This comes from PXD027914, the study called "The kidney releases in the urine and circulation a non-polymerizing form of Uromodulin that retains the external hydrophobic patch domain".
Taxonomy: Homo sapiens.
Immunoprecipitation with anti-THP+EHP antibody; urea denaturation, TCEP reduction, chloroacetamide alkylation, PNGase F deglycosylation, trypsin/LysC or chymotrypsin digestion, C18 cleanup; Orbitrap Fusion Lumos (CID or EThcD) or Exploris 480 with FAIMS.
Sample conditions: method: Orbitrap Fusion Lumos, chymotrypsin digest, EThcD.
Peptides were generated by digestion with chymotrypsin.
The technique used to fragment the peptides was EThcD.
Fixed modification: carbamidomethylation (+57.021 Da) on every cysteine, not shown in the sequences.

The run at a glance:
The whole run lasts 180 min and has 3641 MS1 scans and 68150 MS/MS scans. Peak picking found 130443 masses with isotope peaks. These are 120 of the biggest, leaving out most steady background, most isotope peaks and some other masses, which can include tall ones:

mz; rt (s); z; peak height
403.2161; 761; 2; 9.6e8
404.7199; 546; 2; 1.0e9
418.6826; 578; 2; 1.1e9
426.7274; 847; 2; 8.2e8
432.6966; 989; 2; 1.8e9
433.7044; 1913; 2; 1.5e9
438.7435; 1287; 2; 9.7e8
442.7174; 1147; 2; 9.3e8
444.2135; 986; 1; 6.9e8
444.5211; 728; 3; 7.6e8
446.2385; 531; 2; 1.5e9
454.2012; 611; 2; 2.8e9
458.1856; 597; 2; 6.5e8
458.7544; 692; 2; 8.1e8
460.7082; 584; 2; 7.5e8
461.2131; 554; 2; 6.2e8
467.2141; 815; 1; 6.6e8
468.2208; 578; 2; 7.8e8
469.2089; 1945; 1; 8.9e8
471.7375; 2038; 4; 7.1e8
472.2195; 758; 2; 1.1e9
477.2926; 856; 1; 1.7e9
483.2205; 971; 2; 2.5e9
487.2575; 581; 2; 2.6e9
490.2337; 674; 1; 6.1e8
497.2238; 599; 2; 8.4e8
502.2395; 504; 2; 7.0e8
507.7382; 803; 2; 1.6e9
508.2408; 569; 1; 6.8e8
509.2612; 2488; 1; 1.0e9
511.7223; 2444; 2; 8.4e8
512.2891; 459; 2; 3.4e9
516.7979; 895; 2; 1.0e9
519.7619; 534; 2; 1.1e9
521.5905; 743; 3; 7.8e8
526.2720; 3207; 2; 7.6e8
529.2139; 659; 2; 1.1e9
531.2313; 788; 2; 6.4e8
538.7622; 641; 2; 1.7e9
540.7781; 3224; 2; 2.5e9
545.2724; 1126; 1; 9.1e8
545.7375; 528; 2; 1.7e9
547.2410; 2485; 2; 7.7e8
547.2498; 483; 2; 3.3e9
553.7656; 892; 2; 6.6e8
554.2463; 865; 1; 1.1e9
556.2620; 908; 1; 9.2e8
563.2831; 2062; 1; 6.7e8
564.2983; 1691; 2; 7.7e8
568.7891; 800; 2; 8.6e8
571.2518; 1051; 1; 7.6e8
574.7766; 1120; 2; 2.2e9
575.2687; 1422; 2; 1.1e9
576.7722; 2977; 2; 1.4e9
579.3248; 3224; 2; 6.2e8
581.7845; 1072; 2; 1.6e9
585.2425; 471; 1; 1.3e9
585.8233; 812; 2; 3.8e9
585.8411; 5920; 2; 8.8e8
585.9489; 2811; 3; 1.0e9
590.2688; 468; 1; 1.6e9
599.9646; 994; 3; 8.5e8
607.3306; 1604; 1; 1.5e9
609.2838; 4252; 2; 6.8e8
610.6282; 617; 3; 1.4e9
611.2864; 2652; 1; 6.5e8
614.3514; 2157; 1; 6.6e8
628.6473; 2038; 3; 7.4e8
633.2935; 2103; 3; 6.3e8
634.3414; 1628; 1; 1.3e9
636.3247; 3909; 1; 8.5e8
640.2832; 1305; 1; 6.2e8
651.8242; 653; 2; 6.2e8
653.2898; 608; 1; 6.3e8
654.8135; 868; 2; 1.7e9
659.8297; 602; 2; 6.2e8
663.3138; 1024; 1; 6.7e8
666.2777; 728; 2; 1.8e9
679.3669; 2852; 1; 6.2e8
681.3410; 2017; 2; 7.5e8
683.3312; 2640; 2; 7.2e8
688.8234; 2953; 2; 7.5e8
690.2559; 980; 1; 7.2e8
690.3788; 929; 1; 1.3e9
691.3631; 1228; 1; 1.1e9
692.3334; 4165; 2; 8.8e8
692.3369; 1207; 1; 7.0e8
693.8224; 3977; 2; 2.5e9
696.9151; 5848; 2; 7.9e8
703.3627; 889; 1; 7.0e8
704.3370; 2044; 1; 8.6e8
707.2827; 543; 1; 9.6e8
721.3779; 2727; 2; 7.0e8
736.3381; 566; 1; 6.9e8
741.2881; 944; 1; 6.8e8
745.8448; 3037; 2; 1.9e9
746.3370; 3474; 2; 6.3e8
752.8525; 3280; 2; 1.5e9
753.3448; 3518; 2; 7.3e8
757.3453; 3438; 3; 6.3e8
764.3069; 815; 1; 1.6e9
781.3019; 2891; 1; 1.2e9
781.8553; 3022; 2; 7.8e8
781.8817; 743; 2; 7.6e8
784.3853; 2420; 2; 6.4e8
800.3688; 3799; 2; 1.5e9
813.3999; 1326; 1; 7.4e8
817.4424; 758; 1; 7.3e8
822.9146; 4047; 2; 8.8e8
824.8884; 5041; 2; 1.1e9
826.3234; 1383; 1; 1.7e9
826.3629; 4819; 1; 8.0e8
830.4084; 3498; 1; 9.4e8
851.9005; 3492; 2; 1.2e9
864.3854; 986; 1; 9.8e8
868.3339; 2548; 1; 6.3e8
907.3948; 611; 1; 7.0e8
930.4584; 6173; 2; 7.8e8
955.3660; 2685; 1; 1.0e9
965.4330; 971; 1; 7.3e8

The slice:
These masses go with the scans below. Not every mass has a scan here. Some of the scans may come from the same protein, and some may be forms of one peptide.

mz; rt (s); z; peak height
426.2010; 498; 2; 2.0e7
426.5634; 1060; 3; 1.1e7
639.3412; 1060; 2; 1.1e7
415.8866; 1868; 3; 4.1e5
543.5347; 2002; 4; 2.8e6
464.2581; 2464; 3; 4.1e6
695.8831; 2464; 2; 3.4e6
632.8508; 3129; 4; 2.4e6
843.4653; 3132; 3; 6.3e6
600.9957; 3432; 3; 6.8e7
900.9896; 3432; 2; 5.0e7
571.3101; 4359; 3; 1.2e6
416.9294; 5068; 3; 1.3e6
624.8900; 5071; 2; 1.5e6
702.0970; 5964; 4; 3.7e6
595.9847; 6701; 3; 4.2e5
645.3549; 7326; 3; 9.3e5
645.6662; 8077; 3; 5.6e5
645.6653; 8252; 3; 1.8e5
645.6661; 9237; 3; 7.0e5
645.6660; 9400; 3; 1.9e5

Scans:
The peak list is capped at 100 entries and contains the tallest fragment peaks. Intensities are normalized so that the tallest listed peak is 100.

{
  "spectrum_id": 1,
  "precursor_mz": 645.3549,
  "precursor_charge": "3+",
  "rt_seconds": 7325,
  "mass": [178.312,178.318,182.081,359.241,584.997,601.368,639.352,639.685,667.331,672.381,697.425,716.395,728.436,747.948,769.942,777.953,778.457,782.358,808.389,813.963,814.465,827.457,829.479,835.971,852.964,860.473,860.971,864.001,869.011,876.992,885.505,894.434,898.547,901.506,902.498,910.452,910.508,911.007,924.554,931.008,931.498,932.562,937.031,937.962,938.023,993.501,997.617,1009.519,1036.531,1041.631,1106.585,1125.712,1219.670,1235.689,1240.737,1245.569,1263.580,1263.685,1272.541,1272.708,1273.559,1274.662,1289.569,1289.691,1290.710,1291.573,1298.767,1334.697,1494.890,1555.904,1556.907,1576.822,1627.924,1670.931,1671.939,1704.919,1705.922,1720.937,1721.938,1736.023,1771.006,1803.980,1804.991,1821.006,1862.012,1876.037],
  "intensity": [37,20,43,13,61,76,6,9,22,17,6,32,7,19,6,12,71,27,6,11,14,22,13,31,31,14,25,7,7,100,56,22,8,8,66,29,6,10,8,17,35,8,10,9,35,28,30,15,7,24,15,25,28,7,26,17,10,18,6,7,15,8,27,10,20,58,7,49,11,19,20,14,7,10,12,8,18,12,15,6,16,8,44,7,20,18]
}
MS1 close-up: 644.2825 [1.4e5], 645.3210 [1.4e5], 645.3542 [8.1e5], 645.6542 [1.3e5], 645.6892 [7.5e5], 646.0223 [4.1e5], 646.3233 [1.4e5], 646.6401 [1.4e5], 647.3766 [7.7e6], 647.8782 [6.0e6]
Shortlist:
  GGVKLEDLIVKDGLTDVY (confidence 0.99)
Source protein: Acetyl-CoA acetyltransferase, mitochondrial (ACAT1, P24752)
Fragment assignments: y1+ 182.081; y6+ 667.331; y7+ 782.358; y8+ 910.452; y9+ 1009.519; y11+ 1235.689; y15+ 1720.937; y15++ 860.971; y16++ 910.508; z8+ 894.434; z9+ 993.501; z10+ 1106.585; z11+ 1219.670; z12+ 1334.697; z14+ 1576.822; z15+ 1704.919; z15++ 852.964; z16+ 1803.980; z16++ 902.498; z17++ 931.008; b15++ 769.942; b16++ 827.457; b17++ 876.992; c4+ 359.241; c6+ 601.368; c7+ 716.395; c8+ 829.479; c10+ 1041.631; c15+ 1555.904; c15++ 778.457; c16+ 1670.931; c16++ 835.971; c17++ 885.505; y16-H2O++ 901.506; z15+H+ 1705.922; z16+H+ 1804.991; z17+H+ 1862.012; p-H2O+++ 639.352; p-NH3+++ 639.685; y16++ 13C 911.007; c15+ 13C 1556.907; c16+ 13C 1671.939; y15+ 13C 1721.938

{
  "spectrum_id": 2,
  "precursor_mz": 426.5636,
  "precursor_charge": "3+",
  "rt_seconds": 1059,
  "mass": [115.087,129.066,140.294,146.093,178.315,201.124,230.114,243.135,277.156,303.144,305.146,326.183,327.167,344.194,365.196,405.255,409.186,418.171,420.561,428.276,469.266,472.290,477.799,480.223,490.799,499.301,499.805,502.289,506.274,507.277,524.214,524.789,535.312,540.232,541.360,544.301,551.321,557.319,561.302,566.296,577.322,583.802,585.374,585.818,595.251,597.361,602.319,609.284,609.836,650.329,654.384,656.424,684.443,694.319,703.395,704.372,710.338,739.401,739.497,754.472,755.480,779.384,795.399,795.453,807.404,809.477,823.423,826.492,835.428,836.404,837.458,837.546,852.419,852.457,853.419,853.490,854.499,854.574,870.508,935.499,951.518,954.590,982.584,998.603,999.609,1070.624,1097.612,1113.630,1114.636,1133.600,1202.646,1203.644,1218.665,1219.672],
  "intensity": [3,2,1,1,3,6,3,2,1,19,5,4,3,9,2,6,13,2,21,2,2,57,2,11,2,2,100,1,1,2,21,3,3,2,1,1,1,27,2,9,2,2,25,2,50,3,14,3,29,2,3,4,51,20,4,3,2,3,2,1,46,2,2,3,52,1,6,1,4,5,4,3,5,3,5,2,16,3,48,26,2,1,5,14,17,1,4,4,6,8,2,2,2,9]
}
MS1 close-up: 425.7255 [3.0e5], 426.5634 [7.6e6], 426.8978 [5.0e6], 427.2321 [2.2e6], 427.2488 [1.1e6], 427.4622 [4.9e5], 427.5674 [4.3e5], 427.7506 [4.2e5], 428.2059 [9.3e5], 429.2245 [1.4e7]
Shortlist:
  QTPKIVADKDY (confidence 0.99)
Source protein: L-lactate dehydrogenase B chain (LDHB, P07195)
Fragment assignments: y4+ 540.232; y6+ 710.338; y7+ 823.423; y8+ 951.518; y9++ 524.789; z3+ 409.186; z4+ 524.214; z5+ 595.251; z6+ 694.319; z7+ 807.404; z8+ 935.499; z10+ 1133.600; b2+ 230.114; b3+ 327.167; c1+ 146.093; c3+ 344.194; c4+ 472.290; c5+ 585.374; c6+ 684.443; c7+ 755.480; c8+ 870.508; c9+ 998.603; c9++ 499.805; c10+ 1113.630; c10++ 557.319; b5-NH3+ 551.321; c7-H+ 754.472; p-H2O+++ 420.561; c9+ 13C 999.609

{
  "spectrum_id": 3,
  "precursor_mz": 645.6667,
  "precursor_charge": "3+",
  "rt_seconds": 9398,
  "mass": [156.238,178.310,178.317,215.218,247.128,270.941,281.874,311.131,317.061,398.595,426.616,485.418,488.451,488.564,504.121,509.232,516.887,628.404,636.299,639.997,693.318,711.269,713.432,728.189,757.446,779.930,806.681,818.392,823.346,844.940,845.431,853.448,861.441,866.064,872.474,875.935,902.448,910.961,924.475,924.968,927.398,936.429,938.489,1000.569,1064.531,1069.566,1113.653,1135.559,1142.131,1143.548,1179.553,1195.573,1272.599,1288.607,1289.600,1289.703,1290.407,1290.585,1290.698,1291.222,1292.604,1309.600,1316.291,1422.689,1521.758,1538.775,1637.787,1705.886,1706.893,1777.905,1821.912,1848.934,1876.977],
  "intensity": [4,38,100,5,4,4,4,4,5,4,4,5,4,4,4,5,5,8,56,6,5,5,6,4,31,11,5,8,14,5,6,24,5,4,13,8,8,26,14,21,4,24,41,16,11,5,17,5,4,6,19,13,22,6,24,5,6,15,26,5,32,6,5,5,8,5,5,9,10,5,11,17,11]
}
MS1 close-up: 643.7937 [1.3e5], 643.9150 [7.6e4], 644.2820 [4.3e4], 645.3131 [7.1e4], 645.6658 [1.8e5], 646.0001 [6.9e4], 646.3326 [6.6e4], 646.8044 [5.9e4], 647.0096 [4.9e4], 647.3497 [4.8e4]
Shortlist:
  ALVDVLEDKLKGEMM[+15.9949]DL (confidence 0.50)
  ALVDVIEDKLKGEMM[+15.9949]DL (confidence 0.50)
Source protein: L-lactate dehydrogenase B chain (LDHB, P07195) (or a close relative)
Fragment assignments (best match): y2+ 247.128; y6+ 711.269; y10+ 1195.573; y15++ 875.935; z7+ 823.346; z8+ 936.429; z9+ 1064.531; z10+ 1179.553; z14++ 818.392; z16++ 924.475; b15++ 844.940; b16++ 902.448; c6+ 628.404; c7+ 757.446; c8+ 872.474; c9+ 1000.569; c10+ 1113.653; c14++ 779.930; c15+ 1705.886; c15++ 853.448; c16++ 910.961; z11+H+ 1309.600; z12+H+ 1422.689; z13+H+ 1521.758; z16+H+ 1848.934; p-NH3+++ 639.997; c15+ 13C 1706.893

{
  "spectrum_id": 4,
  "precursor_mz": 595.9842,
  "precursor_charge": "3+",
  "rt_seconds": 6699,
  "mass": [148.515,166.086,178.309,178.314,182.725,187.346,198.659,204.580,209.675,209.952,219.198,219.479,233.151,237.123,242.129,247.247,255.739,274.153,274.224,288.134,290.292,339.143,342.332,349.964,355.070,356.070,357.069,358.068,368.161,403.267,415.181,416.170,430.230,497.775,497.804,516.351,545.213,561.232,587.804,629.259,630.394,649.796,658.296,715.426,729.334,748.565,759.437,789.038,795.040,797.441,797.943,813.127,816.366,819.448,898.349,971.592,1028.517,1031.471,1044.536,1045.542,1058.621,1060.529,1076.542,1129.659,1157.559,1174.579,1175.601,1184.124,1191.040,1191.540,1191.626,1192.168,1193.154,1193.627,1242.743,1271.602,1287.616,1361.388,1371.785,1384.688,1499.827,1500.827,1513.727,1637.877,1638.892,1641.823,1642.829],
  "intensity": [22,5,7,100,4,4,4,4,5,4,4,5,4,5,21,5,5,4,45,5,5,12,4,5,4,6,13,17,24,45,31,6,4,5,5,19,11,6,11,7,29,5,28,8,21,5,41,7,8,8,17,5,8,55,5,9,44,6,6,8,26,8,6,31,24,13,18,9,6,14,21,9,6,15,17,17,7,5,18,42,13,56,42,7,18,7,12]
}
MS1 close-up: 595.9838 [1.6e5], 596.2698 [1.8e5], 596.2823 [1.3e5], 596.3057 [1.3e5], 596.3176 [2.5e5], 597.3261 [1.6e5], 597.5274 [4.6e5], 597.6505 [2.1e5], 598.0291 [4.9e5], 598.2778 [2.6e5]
Shortlist:
  KKELNELVSAIEEHF (confidence 0.99)
Source protein: Phosphopentomutase (PGM2, Q96G03)
Fragment assignments: y1+ 166.086; y4+ 561.232; y9+ 1044.536; y11+ 1287.616; z3+ 416.170; z4+ 545.213; z5+ 658.296; z6+ 729.334; z7+ 816.366; z9+ 1028.517; z10+ 1157.559; z11+ 1271.602; z12+ 1384.688; z13+ 1513.727; z14+ 1641.823; c2+ 274.224; c3+ 403.267; c4+ 516.351; c5+ 630.394; c6+ 759.437; c8+ 971.592; c9+ 1058.621; c10+ 1129.659; c11+ 1242.743; c12+ 1371.785; c13+ 1500.827; c14+ 1637.877; c14++ 819.448; z2+H+ 288.134; z14+H+ 1642.829; c13-H+ 1499.827; y9+ 13C 1045.542

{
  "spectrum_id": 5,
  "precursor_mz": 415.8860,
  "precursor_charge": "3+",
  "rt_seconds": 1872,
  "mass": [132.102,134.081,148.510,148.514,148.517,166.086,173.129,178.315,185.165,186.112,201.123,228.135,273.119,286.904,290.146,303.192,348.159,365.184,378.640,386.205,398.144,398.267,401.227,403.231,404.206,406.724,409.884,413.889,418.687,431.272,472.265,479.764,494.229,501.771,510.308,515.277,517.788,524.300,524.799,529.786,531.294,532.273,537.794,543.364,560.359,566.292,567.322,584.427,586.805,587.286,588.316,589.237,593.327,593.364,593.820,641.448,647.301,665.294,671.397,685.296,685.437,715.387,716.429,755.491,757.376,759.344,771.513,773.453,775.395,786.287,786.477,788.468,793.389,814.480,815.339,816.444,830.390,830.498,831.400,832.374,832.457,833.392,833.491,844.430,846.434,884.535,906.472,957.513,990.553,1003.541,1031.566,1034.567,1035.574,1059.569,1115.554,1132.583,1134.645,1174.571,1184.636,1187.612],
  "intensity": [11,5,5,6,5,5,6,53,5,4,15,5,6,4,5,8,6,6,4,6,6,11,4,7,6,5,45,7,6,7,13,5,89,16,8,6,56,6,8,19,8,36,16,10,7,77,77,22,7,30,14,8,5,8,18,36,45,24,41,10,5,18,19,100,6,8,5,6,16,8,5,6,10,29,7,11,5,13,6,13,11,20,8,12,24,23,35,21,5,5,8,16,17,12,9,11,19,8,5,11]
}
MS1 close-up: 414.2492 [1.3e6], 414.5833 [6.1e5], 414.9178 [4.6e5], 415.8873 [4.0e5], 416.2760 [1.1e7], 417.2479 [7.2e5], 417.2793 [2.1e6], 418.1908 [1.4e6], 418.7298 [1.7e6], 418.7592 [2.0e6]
Shortlist:
  GNTLEDKAREL (confidence 0.99)
Source protein: Apolipoprotein C-I (APOC1, P02654)
Fragment assignments: y1+ 132.102; y9++ 537.794; z3+ 401.227; z4+ 472.265; z6+ 715.387; z7+ 844.430; z8+ 957.513; z9++ 529.786; z10++ 586.805; b3+ 273.119; b4+ 386.205; c3+ 290.146; c4+ 403.231; c5+ 532.273; c6+ 647.301; c7+ 775.395; c8+ 846.434; c9++ 501.771; c10++ 566.292; z9+H+ 1059.569; p-H2O+++ 409.884

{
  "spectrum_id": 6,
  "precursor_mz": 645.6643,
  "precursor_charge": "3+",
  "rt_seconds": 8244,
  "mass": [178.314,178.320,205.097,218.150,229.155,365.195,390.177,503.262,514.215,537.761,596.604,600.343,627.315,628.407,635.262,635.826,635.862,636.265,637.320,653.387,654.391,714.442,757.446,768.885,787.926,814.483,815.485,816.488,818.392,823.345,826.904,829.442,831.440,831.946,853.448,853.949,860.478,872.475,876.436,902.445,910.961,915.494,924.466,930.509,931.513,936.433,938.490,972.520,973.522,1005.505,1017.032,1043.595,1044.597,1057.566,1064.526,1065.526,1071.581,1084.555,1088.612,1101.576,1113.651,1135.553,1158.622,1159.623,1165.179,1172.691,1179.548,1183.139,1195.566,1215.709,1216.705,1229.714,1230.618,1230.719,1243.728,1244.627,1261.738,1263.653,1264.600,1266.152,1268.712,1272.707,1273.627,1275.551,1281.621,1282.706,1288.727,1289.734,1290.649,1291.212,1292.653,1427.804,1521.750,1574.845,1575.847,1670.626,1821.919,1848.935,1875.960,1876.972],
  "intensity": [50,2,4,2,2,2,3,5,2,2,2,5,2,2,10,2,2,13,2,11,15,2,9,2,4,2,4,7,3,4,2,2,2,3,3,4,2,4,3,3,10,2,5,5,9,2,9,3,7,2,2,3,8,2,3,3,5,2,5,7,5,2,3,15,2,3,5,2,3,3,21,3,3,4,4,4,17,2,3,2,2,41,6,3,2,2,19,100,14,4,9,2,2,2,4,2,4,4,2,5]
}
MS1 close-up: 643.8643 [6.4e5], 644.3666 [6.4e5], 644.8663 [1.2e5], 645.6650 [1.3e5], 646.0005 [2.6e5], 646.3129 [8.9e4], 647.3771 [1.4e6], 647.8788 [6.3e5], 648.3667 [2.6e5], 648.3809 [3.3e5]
Shortlist:
  ALVDVLEDKLKGEM[+15.9949]MDL (confidence 0.45)
  ALVDVIEDKLKGEM[+15.9949]MDL (confidence 0.45)
Source protein: L-lactate dehydrogenase B chain (LDHB, P07195) (or a close relative)
Fragment assignments (best match): y10+ 1195.566; y13++ 768.885; z7+ 823.345; z8+ 936.433; z9+ 1064.526; z10+ 1179.548; z14++ 818.392; z16++ 924.466; b16++ 902.445; c6+ 628.407; c7+ 757.446; c8+ 872.475; c10+ 1113.651; c13+ 1427.804; c14+ 1574.845; c14++ 787.926; c15++ 853.448; c16++ 910.961; z9+H+ 1065.526; z13+H+ 1521.750; z16+H+ 1848.935; c15++ 13C 853.949

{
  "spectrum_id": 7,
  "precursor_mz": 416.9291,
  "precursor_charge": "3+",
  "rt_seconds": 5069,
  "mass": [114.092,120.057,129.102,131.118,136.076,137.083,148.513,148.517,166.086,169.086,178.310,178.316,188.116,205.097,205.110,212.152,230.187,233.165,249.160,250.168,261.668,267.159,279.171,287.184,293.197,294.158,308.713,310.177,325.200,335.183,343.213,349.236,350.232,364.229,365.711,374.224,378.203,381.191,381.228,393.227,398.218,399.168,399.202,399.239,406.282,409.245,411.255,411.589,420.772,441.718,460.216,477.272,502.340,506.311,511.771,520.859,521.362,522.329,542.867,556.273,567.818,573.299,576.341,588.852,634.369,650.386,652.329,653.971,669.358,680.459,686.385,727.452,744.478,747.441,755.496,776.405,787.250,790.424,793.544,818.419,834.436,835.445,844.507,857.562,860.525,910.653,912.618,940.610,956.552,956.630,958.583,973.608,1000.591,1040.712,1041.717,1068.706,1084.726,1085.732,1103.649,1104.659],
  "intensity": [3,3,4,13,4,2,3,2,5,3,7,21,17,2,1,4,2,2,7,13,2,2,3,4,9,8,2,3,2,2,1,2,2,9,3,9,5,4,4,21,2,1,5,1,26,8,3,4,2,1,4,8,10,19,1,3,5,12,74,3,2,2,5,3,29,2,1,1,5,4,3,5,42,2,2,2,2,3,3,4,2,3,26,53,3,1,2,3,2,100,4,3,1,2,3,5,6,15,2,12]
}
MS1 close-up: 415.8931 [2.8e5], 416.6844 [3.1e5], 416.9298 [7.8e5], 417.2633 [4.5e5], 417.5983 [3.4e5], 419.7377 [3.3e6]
Shortlist:
  KFIIPQIVKY (confidence 0.99)
Source protein: L-lactate dehydrogenase B chain (LDHB, P07195)
Fragment assignments: y2+ 310.177; y3+ 409.245; y4+ 522.329; y4++ 261.668; y5+ 650.386; y6+ 747.441; y6++ 374.224; y7+ 860.525; y8+ 973.608; z2+ 294.158; z3+ 393.227; z4+ 506.311; z5+ 634.369; z7+ 844.507; z9+ 1104.659; b4+ 502.340; b6+ 727.452; b6++ 364.229; b7++ 420.772; c2+ 293.197; c3+ 406.282; c5++ 308.713; c6+ 744.478; c7+ 857.562; c8+ 956.630; c9+ 1084.726; c9++ 542.867; y6-NH3++ 365.711; y9-NH3+ 1103.649; p-NH3+++ 411.255; immonium Y 136.076; p-NH3+++ 13C 411.589

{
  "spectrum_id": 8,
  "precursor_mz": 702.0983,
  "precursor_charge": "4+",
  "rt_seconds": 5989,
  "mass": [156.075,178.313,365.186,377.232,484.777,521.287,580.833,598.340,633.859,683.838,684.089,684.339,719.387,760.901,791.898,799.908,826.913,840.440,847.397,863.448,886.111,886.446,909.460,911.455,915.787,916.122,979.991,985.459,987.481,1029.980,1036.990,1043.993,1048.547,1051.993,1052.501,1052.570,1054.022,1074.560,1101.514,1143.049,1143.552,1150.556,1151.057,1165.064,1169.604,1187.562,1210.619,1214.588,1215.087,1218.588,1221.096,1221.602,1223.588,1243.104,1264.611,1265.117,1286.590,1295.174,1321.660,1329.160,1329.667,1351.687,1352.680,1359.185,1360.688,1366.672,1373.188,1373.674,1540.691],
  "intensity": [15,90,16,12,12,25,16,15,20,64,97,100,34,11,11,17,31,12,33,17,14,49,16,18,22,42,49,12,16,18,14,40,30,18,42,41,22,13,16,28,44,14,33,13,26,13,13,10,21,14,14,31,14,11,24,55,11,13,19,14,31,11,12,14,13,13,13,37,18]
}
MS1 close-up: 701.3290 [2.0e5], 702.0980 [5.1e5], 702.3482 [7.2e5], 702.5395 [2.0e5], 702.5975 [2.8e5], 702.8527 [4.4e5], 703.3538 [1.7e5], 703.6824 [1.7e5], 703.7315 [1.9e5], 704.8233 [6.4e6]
Shortlist:
  [-17.0265]-QCVDLHVISNDVCAQVHPQKVTKF (confidence 0.50)
Source protein: Prostate-specific antigen (KLK3, P07288), if the peptide is right
Fragment assignments: z8++ 484.777; z10++ 598.340; z11++ 633.859; c9+ 1052.501; c13+ 1540.691; c18++ 1036.990; c20++ 1165.064; c21++ 1214.588; c22++ 1265.117; c23++ 1329.160; c23+++ 886.446; c21++ 13C 1215.087; c23++ 13C 1329.667

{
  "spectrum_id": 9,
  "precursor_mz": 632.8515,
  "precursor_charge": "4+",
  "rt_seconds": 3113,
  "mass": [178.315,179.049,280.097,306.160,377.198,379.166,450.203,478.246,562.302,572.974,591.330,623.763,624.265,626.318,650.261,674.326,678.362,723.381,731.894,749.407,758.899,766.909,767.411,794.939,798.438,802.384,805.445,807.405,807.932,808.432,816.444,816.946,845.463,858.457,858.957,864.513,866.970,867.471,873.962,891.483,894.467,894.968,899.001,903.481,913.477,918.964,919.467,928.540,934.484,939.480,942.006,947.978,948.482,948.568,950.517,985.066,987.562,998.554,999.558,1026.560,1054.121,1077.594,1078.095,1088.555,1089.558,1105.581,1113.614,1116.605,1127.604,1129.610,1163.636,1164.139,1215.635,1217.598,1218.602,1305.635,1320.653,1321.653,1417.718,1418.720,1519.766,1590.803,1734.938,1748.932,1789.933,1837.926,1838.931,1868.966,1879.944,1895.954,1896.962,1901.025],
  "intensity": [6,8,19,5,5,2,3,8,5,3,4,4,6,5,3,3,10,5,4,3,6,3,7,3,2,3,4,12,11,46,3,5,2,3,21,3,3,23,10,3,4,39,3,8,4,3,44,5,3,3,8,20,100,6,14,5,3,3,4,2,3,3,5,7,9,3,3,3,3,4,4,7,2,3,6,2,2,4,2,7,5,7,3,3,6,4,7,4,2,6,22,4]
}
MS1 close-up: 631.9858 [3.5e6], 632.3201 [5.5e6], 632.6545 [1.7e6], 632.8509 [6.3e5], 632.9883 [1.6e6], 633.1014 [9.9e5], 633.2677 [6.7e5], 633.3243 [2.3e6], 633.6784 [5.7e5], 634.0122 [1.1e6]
Shortlist:
  SVTANSKIVVVTAGVRQQEGESRL (confidence 0.90)
Source protein: L-lactate dehydrogenase B chain (LDHB, P07195)
Fragment assignments: y18++ 985.066; z6+ 674.326; z7+ 802.384; z22++ 1163.636; c17++ 864.513; c18++ 928.540; c22++ 1129.610; c23+++ 805.445; z22++ 13C 1164.139

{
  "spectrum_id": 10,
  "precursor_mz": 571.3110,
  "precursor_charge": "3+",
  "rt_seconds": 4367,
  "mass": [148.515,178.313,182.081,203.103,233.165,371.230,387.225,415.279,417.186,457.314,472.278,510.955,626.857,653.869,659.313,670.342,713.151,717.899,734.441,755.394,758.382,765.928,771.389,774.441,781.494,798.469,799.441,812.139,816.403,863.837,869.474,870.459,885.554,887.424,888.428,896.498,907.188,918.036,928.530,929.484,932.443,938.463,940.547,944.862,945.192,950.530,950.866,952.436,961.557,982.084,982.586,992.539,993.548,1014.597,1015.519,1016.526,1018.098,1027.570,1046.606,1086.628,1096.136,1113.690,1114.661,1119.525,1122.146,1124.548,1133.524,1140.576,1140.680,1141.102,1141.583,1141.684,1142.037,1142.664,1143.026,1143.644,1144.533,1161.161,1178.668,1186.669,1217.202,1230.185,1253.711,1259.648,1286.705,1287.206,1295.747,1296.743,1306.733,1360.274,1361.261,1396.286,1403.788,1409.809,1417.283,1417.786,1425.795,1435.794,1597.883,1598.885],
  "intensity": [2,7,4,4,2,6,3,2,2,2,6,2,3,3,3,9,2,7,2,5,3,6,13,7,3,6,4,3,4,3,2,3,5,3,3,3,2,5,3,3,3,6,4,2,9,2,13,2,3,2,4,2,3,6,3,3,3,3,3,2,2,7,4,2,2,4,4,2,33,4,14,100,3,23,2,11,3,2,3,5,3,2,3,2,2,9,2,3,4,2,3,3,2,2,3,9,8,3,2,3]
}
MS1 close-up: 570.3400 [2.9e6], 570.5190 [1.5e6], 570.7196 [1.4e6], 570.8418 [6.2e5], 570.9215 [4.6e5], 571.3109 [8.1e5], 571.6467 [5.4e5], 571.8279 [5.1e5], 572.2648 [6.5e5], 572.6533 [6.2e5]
Shortlist: not identified

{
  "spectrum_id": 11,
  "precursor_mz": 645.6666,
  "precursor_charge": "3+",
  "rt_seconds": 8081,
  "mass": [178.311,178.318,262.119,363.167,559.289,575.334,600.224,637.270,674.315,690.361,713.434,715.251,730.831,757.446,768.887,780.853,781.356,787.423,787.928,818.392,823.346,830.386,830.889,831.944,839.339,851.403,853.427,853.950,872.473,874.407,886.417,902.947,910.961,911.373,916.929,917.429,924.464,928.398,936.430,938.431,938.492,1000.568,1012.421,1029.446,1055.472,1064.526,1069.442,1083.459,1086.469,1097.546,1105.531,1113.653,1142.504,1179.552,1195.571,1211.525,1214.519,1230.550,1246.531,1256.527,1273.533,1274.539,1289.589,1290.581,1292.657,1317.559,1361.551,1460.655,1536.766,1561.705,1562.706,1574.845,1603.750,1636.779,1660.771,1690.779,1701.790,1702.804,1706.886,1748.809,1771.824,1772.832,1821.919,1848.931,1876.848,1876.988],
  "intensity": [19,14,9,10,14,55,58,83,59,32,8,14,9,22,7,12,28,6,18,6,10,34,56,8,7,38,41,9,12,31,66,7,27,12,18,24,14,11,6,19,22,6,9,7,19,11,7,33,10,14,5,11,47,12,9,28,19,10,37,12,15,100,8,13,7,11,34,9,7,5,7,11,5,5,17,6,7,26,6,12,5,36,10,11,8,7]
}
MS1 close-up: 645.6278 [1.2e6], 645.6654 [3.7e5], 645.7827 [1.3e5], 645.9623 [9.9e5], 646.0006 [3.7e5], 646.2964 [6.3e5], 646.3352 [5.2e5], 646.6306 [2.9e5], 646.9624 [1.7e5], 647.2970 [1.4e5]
Shortlist:
  ALVDVLEDKLKGEM[+15.9949]MDL (confidence 0.45)
  ALVDVIEDKLKGEM[+15.9949]MDL (confidence 0.45)
Source protein: L-lactate dehydrogenase B chain (LDHB, P07195) (or a close relative)
Fragment assignments (best match): y10+ 1195.571; y13+ 1536.766; y13++ 768.887; z7+ 823.346; z8+ 936.430; z9+ 1064.526; z10+ 1179.552; z14++ 818.392; z16++ 924.464; c7+ 757.446; c8+ 872.473; c9+ 1000.568; c10+ 1113.653; c14+ 1574.845; c14++ 787.928; c16++ 910.961; z14+H+ 1636.779; z16+H+ 1848.931

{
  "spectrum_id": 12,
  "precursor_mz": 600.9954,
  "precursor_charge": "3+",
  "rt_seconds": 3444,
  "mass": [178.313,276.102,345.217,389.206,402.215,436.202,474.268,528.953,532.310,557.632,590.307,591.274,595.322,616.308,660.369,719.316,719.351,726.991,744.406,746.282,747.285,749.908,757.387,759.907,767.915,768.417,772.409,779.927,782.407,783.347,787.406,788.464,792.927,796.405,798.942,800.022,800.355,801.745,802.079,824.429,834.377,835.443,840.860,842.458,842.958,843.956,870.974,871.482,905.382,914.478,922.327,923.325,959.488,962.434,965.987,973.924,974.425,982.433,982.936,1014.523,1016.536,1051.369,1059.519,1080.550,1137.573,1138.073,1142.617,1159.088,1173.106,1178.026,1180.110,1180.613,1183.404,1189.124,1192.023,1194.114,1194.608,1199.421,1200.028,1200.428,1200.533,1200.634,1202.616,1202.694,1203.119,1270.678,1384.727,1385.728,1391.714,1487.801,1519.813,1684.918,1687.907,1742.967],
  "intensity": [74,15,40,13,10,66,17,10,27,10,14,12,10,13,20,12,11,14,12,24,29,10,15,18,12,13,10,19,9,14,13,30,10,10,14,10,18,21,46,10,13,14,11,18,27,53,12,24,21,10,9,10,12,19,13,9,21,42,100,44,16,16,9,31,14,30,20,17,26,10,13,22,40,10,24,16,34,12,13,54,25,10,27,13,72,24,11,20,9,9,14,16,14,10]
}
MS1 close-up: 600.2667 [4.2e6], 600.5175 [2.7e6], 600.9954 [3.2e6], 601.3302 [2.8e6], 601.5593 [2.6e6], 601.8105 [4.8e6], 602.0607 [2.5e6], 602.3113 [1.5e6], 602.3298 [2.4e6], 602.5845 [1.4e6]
Shortlist:
  TSVINQKLKDDEVAQL (confidence 0.99)
Source protein: L-lactate dehydrogenase B chain (LDHB, P07195)
Fragment assignments: z9+ 1014.523; z10+ 1142.617; z11+ 1270.678; z12+ 1384.727; z14++ 798.942; z15++ 842.458; b15++ 835.443; c5+ 532.310; c6+ 660.369; c7+ 788.464; c13+ 1487.801; c13++ 744.406; c14++ 779.927; c15++ 843.956; z12+H+ 1385.728; z15+H+ 1684.918; p-NH3+++ 595.322; z15++ 13C 842.958

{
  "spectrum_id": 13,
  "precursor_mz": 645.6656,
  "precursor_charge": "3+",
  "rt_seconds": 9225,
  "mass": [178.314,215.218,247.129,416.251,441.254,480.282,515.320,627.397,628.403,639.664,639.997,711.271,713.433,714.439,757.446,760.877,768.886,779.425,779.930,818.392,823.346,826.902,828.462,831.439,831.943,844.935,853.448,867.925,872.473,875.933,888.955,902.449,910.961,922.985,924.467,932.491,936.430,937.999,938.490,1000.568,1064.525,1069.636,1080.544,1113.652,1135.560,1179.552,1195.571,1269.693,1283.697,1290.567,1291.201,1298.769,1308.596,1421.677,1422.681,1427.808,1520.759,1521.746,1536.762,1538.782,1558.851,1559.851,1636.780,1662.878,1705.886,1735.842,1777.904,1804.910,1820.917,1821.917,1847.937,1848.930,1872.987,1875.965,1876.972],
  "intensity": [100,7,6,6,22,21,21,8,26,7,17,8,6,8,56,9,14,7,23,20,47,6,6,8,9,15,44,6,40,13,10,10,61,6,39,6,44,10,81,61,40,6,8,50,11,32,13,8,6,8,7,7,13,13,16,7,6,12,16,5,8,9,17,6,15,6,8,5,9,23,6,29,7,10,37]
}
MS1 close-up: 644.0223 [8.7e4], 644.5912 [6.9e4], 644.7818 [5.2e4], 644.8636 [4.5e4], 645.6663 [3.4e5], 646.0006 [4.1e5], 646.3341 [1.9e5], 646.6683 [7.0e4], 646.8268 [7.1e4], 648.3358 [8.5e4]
Shortlist:
  ALVDVLEDKLKGEMM[+15.9949]DL (confidence 0.50)
  ALVDVIEDKLKGEMM[+15.9949]DL (confidence 0.50)
Source protein: L-lactate dehydrogenase B chain (LDHB, P07195) (or a close relative)
Fragment assignments (best match): y2+ 247.129; y6+ 711.271; y9+ 1080.544; y10+ 1195.571; y13+ 1536.762; y13++ 768.886; y15++ 875.933; z7+ 823.346; z8+ 936.430; z9+ 1064.525; z10+ 1179.552; z11+ 1308.596; z12+ 1421.677; z13+ 1520.759; z13++ 760.877; z14++ 818.392; z15++ 867.925; z16+ 1847.937; z16++ 924.467; b15++ 844.935; b16++ 902.449; c4+ 416.251; c5+ 515.320; c6+ 628.403; c7+ 757.446; c8+ 872.473; c9+ 1000.568; c10+ 1113.652; c12+ 1298.769; c13+ 1427.808; c14+ 1558.851; c14++ 779.930; c15+ 1705.886; c15++ 853.448; c16+ 1820.917; c16++ 910.961; z12+H+ 1422.681; z13+H+ 1521.746; z14+H+ 1636.780; z15+H+ 1735.842; z16+H+ 1848.930; b5-H2O+ 480.282; c6-H+ 627.397; p-H2O+++ 639.664; c14+ 13C 1559.851

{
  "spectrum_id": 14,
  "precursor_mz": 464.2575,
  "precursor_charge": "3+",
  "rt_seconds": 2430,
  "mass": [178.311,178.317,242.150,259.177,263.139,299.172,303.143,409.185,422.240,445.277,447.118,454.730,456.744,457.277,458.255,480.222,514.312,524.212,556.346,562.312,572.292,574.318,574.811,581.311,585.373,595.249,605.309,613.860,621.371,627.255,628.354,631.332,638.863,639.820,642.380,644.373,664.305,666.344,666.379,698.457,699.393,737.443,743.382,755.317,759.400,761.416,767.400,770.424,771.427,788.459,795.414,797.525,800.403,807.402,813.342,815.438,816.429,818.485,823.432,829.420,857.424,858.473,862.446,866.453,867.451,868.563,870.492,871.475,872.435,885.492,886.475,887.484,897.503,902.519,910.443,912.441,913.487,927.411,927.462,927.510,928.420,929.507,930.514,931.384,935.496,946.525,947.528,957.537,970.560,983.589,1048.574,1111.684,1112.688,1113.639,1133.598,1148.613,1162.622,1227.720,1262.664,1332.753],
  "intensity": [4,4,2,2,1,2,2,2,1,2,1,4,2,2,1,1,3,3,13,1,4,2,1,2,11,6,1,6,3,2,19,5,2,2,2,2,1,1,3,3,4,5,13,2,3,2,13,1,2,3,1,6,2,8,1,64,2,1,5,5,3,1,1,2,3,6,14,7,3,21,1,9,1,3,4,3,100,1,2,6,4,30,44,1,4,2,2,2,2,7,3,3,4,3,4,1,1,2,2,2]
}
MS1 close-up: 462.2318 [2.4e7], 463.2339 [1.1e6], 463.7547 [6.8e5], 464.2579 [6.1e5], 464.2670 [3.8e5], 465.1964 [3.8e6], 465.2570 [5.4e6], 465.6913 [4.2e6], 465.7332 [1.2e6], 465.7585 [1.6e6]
Relative to scan 2, this peptide measures about 113.08 Da heavier. Shared peaks include that scan's z3+, z4+, z5+, z7+, z8+ and z10+. Moved by the same mass: that scan's c1+ to 259.177 (c2+ here), c3+ to 457.277 (c4+ here), c4+ to 585.373 (c5+ here), c5+ to 698.457 (c6+ here), c6+ to 797.525 (c7+ here).
Shortlist:
  LQTPKIVADKDY (confidence 0.99)
Source protein: L-lactate dehydrogenase B chain (LDHB, P07195)
Fragment assignments: y9+ 1048.574; z3+ 409.185; z4+ 524.212; z5+ 595.249; z7+ 807.402; z8+ 935.496; z10+ 1133.598; z11++ 631.332; b2+ 242.150; c2+ 259.177; c4+ 457.277; c5+ 585.373; c6+ 698.457; c7+ 797.525; c8+ 868.563; c9+ 983.589; c10+ 1111.684; c10++ 556.346; c11++ 613.860; z11+H+ 1262.664; b4-H2O+ 422.240; p-H2O+++ 458.255; c10+ 13C 1112.688

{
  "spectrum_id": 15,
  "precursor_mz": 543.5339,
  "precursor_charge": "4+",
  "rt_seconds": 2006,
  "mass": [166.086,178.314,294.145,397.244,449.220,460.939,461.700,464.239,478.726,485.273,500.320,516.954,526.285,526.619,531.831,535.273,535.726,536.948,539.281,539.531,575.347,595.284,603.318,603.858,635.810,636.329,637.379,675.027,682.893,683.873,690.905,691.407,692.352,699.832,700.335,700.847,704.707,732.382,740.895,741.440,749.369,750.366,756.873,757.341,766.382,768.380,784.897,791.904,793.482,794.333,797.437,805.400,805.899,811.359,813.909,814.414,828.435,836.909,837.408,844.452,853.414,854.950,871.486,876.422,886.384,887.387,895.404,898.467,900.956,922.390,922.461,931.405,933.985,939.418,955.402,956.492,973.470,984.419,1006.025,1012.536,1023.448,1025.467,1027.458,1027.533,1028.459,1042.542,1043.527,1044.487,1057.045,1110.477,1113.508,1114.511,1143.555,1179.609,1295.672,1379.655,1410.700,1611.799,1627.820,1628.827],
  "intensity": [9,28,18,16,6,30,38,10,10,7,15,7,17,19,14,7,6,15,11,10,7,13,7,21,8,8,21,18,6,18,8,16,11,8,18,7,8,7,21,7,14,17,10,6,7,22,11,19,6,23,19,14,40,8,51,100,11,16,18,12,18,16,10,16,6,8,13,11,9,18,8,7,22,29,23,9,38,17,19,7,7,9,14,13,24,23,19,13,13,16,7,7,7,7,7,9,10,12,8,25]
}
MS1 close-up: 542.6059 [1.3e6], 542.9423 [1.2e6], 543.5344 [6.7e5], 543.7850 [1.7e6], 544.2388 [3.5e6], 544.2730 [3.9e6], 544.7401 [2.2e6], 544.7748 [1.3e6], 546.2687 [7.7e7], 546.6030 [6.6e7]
Shortlist:
  SGLPKHRVIGSGCNLDSARF (confidence 0.99)
Source protein: L-lactate dehydrogenase B chain (LDHB, P07195)
Fragment assignments: y1+ 166.086; y5+ 595.284; y19++ 1042.542; z4+ 464.239; z6+ 692.352; z9+ 1023.448; z10+ 1110.477; z13+ 1379.655; z14++ 768.380; z15++ 836.909; z16++ 900.956; z18++ 1006.025; b14++ 732.382; b15+++ 526.285; c5+ 500.320; c6+ 637.379; c7+ 793.482; c7++ 397.244; c10++ 531.831; c11++ 575.347; c12++ 603.858; c13++ 683.873; c14++ 740.895; c15++ 797.437; c16++ 854.950; c17++ 898.467; c18++ 933.985; c19+++ 675.027; p-NH3++++ 539.281; b15+++ 13C 526.619; p-NH3++++ 13C 539.531; z15++ 13C 837.408

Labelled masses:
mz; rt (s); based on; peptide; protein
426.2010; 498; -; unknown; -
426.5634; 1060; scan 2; QTPKIVADKDY; LDHB
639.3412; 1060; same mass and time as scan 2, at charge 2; QTPKIVADKDY; LDHB
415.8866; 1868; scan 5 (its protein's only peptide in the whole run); GNTLEDKAREL; APOC1 (rests on one peptide)
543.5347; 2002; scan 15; SGLPKHRVIGSGCNLDSARF; LDHB
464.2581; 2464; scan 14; LQTPKIVADKDY; LDHB
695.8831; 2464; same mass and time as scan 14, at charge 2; LQTPKIVADKDY; LDHB
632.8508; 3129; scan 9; SVTANSKIVVVTAGVRQQEGESRL; LDHB
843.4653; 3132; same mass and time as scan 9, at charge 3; SVTANSKIVVVTAGVRQQEGESRL; LDHB
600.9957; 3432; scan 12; TSVINQKLKDDEVAQL; LDHB
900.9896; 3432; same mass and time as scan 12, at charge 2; TSVINQKLKDDEVAQL; LDHB
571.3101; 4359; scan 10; unknown; -
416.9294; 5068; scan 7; KFIIPQIVKY; LDHB
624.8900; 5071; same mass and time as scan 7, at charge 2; KFIIPQIVKY; LDHB
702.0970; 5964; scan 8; [-17.0265]-QCVDLHVISNDVCAQVHPQKVTKF (only a guess); KLK3, if the peptide is right
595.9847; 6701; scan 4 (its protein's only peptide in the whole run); KKELNELVSAIEEHF; PGM2 (rests on one peptide)
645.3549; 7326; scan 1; GGVKLEDLIVKDGLTDVY; ACAT1
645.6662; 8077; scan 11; ALVDVLEDKLKGEM[+15.9949]MDL (I or L uncertain); LDHB (or a close relative)
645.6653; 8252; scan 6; ALVDVLEDKLKGEM[+15.9949]MDL (I or L uncertain); LDHB (or a close relative)
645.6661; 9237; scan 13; ALVDVLEDKLKGEMM[+15.9949]DL (I or L uncertain); LDHB (or a close relative)
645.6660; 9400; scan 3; ALVDVLEDKLKGEMM[+15.9949]DL (I or L uncertain); LDHB (or a close relative)

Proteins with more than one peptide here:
- Scans 2, 3, 6, 7, 9, 11, 12, 13, 14 and 15: 7 peptides of L-lactate dehydrogenase B chain (LDHB, P07195). These scans cover residues 50-66, 73-108, 119-128, 152-171 and 302-317 of its 334 residues. 1 of the peptides could also come from a close relative.